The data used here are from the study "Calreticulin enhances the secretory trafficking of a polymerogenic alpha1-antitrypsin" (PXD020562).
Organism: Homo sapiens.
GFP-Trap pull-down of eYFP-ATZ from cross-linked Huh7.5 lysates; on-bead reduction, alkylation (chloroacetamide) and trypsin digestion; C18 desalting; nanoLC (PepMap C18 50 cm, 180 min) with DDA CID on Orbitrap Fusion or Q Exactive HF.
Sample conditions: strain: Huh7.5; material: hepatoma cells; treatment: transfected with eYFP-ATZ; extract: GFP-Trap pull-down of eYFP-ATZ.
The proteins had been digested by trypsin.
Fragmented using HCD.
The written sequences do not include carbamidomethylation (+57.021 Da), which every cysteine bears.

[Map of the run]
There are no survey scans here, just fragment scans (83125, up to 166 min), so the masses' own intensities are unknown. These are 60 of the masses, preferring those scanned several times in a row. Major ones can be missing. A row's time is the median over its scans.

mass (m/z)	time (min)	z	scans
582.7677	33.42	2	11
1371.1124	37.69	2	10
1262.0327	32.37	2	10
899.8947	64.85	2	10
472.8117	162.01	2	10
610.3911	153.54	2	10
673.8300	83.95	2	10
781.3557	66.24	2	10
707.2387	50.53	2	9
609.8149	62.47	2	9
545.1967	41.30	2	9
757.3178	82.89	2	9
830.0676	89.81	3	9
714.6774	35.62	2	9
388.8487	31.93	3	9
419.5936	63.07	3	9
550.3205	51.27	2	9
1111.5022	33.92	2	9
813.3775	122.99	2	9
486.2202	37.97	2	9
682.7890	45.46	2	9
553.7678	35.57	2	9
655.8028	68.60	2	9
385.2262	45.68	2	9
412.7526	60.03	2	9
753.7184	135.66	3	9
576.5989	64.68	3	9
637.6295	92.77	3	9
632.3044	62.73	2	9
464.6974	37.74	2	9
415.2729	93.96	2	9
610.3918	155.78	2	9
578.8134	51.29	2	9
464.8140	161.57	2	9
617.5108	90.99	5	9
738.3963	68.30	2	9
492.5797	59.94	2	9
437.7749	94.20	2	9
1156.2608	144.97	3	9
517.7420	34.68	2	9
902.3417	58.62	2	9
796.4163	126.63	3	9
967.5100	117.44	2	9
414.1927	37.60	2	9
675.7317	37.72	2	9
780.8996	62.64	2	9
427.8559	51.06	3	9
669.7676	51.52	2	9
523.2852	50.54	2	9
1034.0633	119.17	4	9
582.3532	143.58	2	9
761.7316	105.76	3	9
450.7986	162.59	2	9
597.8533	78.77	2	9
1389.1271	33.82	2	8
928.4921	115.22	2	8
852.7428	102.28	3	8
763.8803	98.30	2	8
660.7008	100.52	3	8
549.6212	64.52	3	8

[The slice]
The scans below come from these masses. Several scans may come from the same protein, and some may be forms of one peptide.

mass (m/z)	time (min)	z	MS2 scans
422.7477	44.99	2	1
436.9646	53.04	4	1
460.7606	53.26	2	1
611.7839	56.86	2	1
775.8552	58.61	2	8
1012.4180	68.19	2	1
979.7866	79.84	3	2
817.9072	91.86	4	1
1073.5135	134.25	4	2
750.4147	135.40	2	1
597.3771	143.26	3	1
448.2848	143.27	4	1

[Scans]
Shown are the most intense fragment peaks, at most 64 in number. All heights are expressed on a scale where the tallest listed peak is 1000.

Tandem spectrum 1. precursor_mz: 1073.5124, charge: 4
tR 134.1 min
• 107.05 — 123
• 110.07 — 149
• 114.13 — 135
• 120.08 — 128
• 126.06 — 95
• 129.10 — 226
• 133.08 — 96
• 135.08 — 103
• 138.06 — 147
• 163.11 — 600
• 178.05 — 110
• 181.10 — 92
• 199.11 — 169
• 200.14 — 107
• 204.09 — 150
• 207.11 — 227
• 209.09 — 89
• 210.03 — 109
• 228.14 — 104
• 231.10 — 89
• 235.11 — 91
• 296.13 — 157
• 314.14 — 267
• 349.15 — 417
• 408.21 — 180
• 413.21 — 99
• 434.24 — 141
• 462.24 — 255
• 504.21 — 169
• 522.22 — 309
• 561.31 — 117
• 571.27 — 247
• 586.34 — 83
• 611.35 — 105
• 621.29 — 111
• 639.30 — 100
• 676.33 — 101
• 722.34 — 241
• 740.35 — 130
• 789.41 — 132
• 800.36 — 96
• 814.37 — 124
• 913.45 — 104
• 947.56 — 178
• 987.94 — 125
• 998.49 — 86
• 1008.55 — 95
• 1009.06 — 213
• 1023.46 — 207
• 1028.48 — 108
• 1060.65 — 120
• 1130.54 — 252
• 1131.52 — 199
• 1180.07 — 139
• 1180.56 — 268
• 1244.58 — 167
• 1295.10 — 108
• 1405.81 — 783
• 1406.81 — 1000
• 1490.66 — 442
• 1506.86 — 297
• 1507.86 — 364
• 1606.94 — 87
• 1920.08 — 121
Peak labels: 408.21 is y4, 571.27 is y5, 1490.66 is y13, 814.37 is y14++, 987.94 is y17++, 1023.46 is y18++, 1130.54 is y20++, 1180.07 is y21++, 1244.58 is y22++, 1295.10 is y23++, 235.11 is b2, 349.15 is b3, 462.24 is b4, 561.31 is b5, 676.33 is b6, 789.41 is b7, 129.10 is y1-H2O, 207.11 is a2, 434.24 is a4, 110.07 is immonium H, 120.08 is immonium F, 1180.56 is y21++ 13C
Hits:
1. SFNIVDIKPANMEELTEVITAAEFHPNSCNTFVYSSSK picked at isotope +1 (prob. 0.45)
2. SFNIVDIKPAN[Deamidated]MEELTEVITAAEFHPNSCNTFVYSSSK (prob. 0.35)
3. something else (prob. 0.20)
Either deamidation, or the instrument picked a heavier isotope.

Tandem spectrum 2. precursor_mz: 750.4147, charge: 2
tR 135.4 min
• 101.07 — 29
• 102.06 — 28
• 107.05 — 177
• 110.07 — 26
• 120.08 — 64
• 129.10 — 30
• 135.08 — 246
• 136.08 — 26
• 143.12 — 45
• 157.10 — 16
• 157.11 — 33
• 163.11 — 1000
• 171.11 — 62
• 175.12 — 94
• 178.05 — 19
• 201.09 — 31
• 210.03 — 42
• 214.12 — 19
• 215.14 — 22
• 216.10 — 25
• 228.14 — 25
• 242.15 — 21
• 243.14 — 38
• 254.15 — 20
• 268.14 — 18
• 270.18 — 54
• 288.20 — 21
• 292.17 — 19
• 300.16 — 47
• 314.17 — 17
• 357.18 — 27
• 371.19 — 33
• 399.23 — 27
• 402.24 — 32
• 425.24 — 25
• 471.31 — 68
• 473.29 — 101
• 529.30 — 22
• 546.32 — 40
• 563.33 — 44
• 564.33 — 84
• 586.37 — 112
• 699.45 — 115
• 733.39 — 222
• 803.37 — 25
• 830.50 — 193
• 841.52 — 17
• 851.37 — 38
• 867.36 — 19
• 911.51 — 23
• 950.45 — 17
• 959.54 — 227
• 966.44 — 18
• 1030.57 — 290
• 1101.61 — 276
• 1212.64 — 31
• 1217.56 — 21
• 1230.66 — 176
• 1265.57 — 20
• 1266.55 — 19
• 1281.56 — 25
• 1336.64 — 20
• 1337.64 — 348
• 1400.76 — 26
Peak labels: 175.12 is y1, 288.20 is y2, 402.24 is y3, 473.29 is y4, 586.37 is y5, 699.45 is y6, 830.50 is y7, 959.54 is y8, 1030.57 is y9, 1101.61 is y10, 1230.66 is y11, 1400.76 is y13, 157.10 is b2, 270.18 is b3, 399.23 is b4, 1212.64 is b12, 157.11 is y1-H2O, 129.10 is a2, 300.16 is int GIE, 314.17 is int IEA, 371.19 is int GIEA, 102.06 is immonium E
Hits:
1. VGIEAAEMLLANLR (prob. 0.99)

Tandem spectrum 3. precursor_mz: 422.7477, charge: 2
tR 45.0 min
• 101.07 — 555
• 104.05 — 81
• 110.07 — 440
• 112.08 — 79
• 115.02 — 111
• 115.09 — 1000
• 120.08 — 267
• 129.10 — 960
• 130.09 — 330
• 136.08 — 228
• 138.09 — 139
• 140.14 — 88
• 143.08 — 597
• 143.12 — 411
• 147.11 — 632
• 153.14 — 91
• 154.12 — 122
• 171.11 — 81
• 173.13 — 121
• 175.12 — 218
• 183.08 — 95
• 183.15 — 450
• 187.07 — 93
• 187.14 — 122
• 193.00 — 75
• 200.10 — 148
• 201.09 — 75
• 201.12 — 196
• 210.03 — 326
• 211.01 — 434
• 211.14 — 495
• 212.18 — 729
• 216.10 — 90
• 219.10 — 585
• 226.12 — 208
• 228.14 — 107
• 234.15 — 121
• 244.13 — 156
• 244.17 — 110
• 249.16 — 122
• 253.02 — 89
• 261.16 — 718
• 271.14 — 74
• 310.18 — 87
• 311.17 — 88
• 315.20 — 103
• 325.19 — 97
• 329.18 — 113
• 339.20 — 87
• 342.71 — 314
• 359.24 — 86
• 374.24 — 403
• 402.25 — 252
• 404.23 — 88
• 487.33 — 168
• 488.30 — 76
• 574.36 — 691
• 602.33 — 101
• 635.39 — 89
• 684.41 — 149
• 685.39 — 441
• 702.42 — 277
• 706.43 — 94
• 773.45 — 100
Peak labels: 147.11 is y1, 261.16 is y2, 374.24 is y3, 487.33 is y4, 244.17 is y4++, 574.36 is y5, 702.42 is y6, 773.45 is y7, 143.08 is b2, 271.14 is b3, 129.10 is y1-H2O, 130.09 is y1-NH3, 244.13 is y2-NH3, 684.41 is y6-H2O, 685.39 is y6-NH3, 342.71 is y6-H2O++, 115.09 is a2, 311.17 is int QSL-H2O, 329.18 is int QSL, 101.07 is immonium Q
Hits:
1. AAQSLLNK (prob. 0.99)

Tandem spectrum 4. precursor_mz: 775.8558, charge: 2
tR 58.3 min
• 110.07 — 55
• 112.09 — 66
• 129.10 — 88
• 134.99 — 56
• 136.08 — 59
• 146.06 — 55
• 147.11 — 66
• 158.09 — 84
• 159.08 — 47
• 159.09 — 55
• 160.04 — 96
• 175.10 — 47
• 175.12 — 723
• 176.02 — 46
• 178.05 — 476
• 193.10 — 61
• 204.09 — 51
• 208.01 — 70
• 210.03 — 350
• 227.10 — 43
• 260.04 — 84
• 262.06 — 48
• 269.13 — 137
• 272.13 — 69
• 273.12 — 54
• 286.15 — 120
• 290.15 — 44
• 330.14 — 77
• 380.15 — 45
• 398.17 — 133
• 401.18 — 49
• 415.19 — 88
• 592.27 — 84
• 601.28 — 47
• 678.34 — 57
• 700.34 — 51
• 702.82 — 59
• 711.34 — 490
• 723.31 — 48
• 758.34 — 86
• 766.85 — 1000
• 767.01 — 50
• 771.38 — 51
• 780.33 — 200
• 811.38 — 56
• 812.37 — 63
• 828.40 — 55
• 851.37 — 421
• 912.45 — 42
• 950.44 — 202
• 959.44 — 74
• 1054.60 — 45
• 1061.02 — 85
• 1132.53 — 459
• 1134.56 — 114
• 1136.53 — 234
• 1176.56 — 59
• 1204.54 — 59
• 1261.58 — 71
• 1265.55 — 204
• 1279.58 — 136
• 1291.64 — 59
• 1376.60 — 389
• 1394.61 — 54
Peak labels: 175.12 is y1, 290.15 is y2, 1265.55 is y10, 1394.61 is y11, 286.15 is b2, 1132.53 is b9, 1261.58 is b10, 1376.60 is b11, 158.09 is y1-NH3, 272.13 is y2-H2O, 273.12 is y2-NH3, 401.18 is y3-H2O, 269.13 is b2-NH3, 766.85 is precursor-H2O++, 112.09 is immonium R-NH3, 159.09 is immonium W
Hits:
1. REKDVGM[Oxidation]WNEDR (prob. 0.70)
2. REKDVGM[Oxidation]WNDER (prob. 0.05)
3. something else (prob. 0.25)
The order of two neighbouring residues is in doubt.

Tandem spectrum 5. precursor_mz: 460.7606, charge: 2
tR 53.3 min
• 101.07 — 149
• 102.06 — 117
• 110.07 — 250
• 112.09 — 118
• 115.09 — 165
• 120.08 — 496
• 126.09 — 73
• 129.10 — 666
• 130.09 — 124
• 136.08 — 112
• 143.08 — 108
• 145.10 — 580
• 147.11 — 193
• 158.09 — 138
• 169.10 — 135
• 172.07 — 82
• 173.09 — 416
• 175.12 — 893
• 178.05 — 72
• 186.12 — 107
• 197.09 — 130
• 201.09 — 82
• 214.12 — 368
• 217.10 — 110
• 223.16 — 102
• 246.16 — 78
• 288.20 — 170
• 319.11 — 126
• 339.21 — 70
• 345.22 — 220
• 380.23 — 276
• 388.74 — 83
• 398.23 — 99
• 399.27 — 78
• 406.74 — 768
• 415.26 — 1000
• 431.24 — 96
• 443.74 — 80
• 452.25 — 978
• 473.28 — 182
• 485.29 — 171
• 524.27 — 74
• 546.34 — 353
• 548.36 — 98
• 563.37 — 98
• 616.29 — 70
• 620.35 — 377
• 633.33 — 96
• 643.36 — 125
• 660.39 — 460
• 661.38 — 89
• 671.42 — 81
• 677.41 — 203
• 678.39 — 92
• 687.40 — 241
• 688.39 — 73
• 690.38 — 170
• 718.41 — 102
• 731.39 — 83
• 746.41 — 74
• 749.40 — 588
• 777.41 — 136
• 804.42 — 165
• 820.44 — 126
Peak labels: 175.12 is y1, 288.20 is y2, 677.41 is y5, 339.21 is y5++, 633.33 is b5, 746.41 is b6, 158.09 is y1-NH3, 616.29 is b5-NH3, 452.25 is precursor-NH3++, 102.06 is immonium E, 112.09 is immonium R-NH3, 120.08 is immonium F
Hits:
1. KDFLELR (prob. 0.35)
2. KGHYFIR (prob. 0.05)
3. something else (prob. 0.60)
More than one peptide fits the precursor and some of the fragments.
Looks chimeric with: TAEFQVAR, 2+, precursor 461.24. Ions: 173.09 is b2, 246.16 is y2, 473.28 is y4, 620.35 is y5, 749.40 is y6, 820.44 is y7

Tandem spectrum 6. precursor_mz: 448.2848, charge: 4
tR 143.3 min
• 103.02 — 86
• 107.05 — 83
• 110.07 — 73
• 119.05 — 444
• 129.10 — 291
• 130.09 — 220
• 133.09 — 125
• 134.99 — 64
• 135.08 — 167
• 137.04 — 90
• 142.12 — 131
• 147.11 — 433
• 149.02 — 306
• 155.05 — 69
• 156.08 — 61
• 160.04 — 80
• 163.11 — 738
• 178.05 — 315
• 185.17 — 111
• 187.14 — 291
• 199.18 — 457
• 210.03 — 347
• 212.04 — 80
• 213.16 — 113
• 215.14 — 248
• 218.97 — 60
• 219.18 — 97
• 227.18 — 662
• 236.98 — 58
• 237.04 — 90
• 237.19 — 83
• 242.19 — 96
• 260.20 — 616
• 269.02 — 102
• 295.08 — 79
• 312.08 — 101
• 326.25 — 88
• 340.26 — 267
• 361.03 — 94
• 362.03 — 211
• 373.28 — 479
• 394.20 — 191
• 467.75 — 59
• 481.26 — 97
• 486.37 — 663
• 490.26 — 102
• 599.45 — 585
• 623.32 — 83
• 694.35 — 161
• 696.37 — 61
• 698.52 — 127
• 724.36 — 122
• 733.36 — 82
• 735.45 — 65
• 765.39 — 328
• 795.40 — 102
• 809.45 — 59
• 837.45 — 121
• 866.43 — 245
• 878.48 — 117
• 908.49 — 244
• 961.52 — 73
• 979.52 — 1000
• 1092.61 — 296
Peak labels: 147.11 is y1, 260.20 is y2, 373.28 is y3, 187.14 is y3++, 486.37 is y4, 599.45 is y5, 698.52 is y6, 215.14 is b2, 724.36 is b7, 837.45 is b8, 908.49 is b9, 979.52 is b10, 490.26 is b10++, 1092.61 is b11, 129.10 is y1-H2O, 130.09 is y1-NH3, 242.19 is y2-H2O, 961.52 is b10-H2O, 481.26 is b10-H2O++, 696.37 is a7, 809.45 is a8, 185.17 is int IV-CO, 199.18 is int IL-CO, 213.16 is int IV, 227.18 is int IL, 326.25 is int IVI, 340.26 is int ILL, 110.07 is immonium H
Hits:
1. LTGDLSHLAAIVILLLK (prob. 0.99)

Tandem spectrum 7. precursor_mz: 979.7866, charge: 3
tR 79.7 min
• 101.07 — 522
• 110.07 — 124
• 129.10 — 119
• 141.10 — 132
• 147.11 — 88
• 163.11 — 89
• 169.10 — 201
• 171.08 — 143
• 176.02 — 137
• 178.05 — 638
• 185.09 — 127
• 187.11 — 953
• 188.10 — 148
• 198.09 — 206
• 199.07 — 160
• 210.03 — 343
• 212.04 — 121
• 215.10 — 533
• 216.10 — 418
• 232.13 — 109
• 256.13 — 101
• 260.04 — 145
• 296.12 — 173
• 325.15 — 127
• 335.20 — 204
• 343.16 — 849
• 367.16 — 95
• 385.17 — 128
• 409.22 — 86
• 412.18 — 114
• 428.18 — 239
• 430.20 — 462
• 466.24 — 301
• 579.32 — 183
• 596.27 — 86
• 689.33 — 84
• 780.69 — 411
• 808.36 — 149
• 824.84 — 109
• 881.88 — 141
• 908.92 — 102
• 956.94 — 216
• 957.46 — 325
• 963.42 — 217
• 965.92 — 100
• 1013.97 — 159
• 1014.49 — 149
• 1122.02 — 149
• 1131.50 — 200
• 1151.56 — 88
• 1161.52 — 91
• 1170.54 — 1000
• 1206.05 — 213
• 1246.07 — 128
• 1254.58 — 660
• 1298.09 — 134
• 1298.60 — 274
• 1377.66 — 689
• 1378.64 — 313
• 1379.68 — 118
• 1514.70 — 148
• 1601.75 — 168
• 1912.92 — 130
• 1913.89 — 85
Peak labels: 147.11 is y1, 335.20 is y3, 466.24 is y4, 579.32 is y5, 1151.56 is y10, 1377.66 is y12, 689.33 is y12++, 1514.70 is y13, 1601.75 is y14, 1912.92 is y17, 956.94 is y17++, 1013.97 is y18++, 1122.02 is y20++, 1170.54 is y21++, 1206.05 is y22++, 1254.58 is y23++, 1298.09 is y24++, 215.10 is b2, 343.16 is b3, 430.20 is b4, 129.10 is y1-H2O, 1161.52 is y21-H2O++, 1246.07 is y23-NH3++, 325.15 is b3-H2O, 412.18 is b4-H2O, 187.11 is a2, 141.10 is int PA-CO, 169.10 is int PA, 185.09 is int SP, 188.10 is int QS-CO, 198.09 is int QS-H2O, 216.10 is int QS, 256.13 is int SPA, 385.17 is int APSE, 428.18 is int PSEN, 596.27 is int PAPSEN, 101.07 is immonium Q, 110.07 is immonium H, 1298.60 is y24++ 13C
Hits:
1. DVQSPAPSENPDVSHPEEESNIIMSTK (prob. 0.99)

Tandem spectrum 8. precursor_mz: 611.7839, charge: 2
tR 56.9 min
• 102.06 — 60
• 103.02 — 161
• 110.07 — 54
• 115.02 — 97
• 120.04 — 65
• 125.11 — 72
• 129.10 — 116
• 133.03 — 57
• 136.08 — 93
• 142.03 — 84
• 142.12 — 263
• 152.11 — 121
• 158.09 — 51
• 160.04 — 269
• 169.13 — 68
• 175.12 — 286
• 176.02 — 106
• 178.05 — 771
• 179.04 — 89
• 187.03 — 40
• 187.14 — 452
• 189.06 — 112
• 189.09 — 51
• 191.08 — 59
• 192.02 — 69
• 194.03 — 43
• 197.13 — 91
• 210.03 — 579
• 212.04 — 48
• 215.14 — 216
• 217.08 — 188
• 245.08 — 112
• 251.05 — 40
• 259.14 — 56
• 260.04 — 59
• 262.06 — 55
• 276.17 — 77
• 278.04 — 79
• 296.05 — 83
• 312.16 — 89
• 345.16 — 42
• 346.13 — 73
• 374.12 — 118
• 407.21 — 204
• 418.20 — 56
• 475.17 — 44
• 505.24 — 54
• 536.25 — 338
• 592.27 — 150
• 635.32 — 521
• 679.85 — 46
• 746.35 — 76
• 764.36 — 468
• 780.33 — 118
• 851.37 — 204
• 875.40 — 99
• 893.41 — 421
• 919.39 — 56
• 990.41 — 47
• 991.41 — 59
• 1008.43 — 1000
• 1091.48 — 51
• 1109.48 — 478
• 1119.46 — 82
Peak labels: 175.12 is y1, 276.17 is y2, 407.21 is y3, 536.25 is y4, 635.32 is y5, 764.36 is y6, 893.41 is y7, 1008.43 is y8, 1109.48 is y9, 215.14 is b2, 158.09 is y1-NH3, 259.14 is y2-NH3, 746.35 is y6-H2O, 875.40 is y7-H2O, 990.41 is y8-H2O, 991.41 is y8-NH3, 197.13 is b2-H2O, 312.16 is b3-H2O, 187.14 is a2, 189.09 is int TD-CO, 217.08 is int TD, 245.08 is int DE, 346.13 is int TDE, 374.12 is int DEE, 475.17 is int TDEE, 102.06 is immonium E
Hits:
1. LTDEEVEMTR (prob. 0.99)

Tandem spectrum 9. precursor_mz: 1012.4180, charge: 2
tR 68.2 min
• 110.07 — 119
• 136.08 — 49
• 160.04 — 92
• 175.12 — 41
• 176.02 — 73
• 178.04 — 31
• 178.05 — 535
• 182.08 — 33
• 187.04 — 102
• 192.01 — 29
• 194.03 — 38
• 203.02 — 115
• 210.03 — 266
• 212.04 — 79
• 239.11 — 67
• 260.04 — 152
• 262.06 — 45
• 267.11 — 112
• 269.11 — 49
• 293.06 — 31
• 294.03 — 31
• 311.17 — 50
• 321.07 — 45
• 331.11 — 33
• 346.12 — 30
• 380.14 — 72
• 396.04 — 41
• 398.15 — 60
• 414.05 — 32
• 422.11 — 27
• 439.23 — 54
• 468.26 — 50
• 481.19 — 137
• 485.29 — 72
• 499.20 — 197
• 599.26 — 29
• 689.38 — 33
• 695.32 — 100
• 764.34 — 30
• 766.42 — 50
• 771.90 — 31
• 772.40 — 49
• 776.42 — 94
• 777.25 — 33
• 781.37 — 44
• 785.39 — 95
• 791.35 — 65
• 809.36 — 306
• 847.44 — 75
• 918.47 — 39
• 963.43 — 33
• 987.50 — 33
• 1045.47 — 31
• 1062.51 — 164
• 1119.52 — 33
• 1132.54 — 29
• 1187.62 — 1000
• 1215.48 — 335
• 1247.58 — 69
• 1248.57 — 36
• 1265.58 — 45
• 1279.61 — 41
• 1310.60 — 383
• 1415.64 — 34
Peak labels: 182.08 is y1, 269.11 is y2, 777.25 is y6, 1215.48 is y11, 267.11 is b2, 398.15 is b3, 499.20 is b4, 695.32 is b6, 809.36 is b7, 963.43 is b9, 1062.51 is b10, 1119.52 is b11, 1247.58 is b12, 380.14 is b3-H2O, 481.19 is b4-H2O, 791.35 is b7-H2O, 1045.47 is b10-NH3, 239.11 is a2, 781.37 is a7, 311.17 is int PVN, 346.12 is int GQC, 422.11 is int CCT, 439.23 is int PGVGQ, 599.26 is int PGVGQC, 110.07 is immonium H, 136.08 is immonium Y
Hits:
1. HEMTPVNPGVGQCCTSSY (prob. 0.99)

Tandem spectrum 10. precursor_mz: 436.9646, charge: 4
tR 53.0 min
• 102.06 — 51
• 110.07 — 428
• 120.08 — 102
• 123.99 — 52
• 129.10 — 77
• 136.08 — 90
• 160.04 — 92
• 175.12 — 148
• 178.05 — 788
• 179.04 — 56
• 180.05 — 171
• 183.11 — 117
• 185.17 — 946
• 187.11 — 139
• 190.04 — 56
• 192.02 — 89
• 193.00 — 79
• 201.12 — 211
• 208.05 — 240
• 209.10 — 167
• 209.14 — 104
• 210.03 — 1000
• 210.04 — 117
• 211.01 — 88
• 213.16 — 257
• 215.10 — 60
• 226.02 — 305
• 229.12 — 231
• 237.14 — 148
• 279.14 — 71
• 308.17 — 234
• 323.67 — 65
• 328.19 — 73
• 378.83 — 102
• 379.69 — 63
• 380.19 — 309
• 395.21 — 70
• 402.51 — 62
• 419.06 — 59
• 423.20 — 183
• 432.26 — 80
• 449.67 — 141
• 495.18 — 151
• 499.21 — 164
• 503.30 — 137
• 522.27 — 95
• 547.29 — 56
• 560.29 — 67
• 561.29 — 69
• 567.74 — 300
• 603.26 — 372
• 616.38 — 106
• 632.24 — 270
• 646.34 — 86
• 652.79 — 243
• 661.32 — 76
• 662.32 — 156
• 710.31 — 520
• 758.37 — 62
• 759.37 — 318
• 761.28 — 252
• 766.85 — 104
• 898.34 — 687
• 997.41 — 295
Peak labels: 175.12 is y1, 495.18 is y3, 632.24 is y4, 898.34 is y6, 449.67 is y6++, 997.41 is y7, 499.21 is y7++, 567.74 is y8++, 378.83 is y8+++, 603.26 is y9++, 402.51 is y9+++, 652.79 is y10++, 710.31 is y11++, 766.85 is y12++, 213.16 is b2, 185.17 is a2, 187.11 is int DV-CO, 201.12 is int LD-CO, 209.10 is int AH, 209.14 is int HV-CO, 215.10 is int DV, 229.12 is int LD, 237.14 is int HV, 308.17 is int VAH, 328.19 is int VLD, 423.20 is int DVAH, 102.06 is immonium E, 110.07 is immonium H
Hits:
1. LVLDVAHVHEHCCR (prob. 0.99)

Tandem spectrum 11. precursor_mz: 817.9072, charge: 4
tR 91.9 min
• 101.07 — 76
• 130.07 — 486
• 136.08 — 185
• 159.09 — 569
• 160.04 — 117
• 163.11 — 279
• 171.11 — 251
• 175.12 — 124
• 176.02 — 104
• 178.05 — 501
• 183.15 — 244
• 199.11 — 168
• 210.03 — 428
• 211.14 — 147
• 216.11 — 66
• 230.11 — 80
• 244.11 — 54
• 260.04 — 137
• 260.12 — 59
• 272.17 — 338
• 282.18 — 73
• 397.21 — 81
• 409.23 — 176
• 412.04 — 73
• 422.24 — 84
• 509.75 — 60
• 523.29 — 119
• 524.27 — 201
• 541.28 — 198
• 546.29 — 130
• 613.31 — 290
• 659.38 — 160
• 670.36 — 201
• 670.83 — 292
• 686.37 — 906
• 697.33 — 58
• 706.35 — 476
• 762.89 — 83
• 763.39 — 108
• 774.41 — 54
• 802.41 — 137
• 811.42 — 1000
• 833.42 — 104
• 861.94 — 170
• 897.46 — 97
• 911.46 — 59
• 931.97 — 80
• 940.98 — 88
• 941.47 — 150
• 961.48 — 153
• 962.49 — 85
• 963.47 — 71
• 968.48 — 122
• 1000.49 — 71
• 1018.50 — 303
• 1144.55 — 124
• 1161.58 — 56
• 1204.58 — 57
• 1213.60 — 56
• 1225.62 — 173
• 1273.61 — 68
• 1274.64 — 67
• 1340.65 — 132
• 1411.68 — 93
Peak labels: 175.12 is y1, 833.42 is y8, 961.48 is y10, 1018.50 is y11, 509.75 is y11++, 811.42 is b8, 1000.49 is y11-H2O, 1273.61 is y13-H2O, 397.21 is b4-H2O, 159.09 is immonium W
Hits:
1. DSVLEPGLASSPGVAPAGGSGGLWSGAGLCSGLGAR picked at isotope +1 (prob. 0.50)
2. something else (prob. 0.50)

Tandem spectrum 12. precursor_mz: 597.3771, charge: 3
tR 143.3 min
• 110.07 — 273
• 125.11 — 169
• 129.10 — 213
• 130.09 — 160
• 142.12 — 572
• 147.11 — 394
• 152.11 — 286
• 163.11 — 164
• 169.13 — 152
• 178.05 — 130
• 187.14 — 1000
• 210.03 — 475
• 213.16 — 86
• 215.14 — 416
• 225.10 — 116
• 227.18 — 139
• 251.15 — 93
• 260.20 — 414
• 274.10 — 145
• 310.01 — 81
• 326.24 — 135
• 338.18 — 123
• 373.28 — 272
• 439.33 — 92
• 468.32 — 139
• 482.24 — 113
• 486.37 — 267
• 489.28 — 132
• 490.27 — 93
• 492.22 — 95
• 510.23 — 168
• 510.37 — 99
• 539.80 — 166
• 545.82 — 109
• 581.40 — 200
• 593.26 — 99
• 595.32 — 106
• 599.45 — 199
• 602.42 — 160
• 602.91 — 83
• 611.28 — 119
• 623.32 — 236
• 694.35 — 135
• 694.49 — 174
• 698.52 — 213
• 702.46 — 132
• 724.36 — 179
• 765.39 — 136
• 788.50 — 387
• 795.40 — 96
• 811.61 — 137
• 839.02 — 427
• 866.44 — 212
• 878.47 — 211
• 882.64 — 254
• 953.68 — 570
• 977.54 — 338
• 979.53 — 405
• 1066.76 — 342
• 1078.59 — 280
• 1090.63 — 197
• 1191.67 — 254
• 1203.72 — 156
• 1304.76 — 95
Same neutral mass as scan 6, in a different charge state and at about the same time. Recurring here: that scan's b10, y1, y2, y3, y3++, y4, y5 and y6.
Peak labels: 147.11 is y1, 260.20 is y2, 373.28 is y3, 187.14 is y3++, 486.37 is y4, 599.45 is y5, 698.52 is y6, 811.61 is y7, 882.64 is y8, 953.68 is y9, 1066.76 is y10, 602.42 is y11++, 788.50 is y15++, 839.02 is y16++, 215.14 is b2, 724.36 is b7, 979.53 is b10, 1191.67 is b12, 1304.76 is b13, 129.10 is y1-H2O, 130.09 is y1-NH3, 213.16 is int IV, 225.10 is int SH, 227.18 is int IL, 251.15 is int HL, 274.10 is int TGD, 326.24 is int IVI, 338.18 is int LSH, 439.33 is int IVIL, 110.07 is immonium H
Hits:
1. LTGDLSHLAAIVILLLK (prob. 0.99)

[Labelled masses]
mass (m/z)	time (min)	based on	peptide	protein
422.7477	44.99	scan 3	AAQSLLNK	DDX19A (or a close relative)
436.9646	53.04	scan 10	LVLDVAHVHEHCCR	AFP
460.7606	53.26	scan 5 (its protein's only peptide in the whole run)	KDFLELR (only a guess)	RBM44 (or a close relative), if the peptide is right (rests on one peptide)
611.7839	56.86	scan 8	LTDEEVEMTR	PMPCA
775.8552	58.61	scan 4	REKDVGM[Oxidation]WNEDR (uncertain)	-
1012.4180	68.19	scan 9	HEMTPVNPGVGQCCTSSY	AFP
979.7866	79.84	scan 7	DVQSPAPSENPDVSHPEEESNIIMSTK	SLC19A3
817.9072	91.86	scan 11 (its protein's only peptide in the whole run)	DSVLEPGLASSPGVAPAGGSGGLWSGAGLCSGLGAR picked at isotope +1 (uncertain)	Uncharacterized protein FLJ37310 (Q8N1X5), if the peptide is right (rests on one peptide)
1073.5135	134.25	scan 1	SFNIVDIKPANMEELTEVITAAEFHPNSCNTFVYSSSK picked at isotope +1 (uncertain)	PPP2R2A
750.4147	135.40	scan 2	VGIEAAEMLLANLR	RTCA
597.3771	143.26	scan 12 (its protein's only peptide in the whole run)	LTGDLSHLAAIVILLLK	KDELR2 (rests on one peptide)
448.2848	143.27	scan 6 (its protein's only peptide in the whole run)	LTGDLSHLAAIVILLLK	KDELR2 (rests on one peptide)

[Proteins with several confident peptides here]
- Scans 9 and 10: 2 peptides of Alpha-fetoprotein (AFP, P02771). These scans cover residues 258-271 and 488-505 of its 609 residues.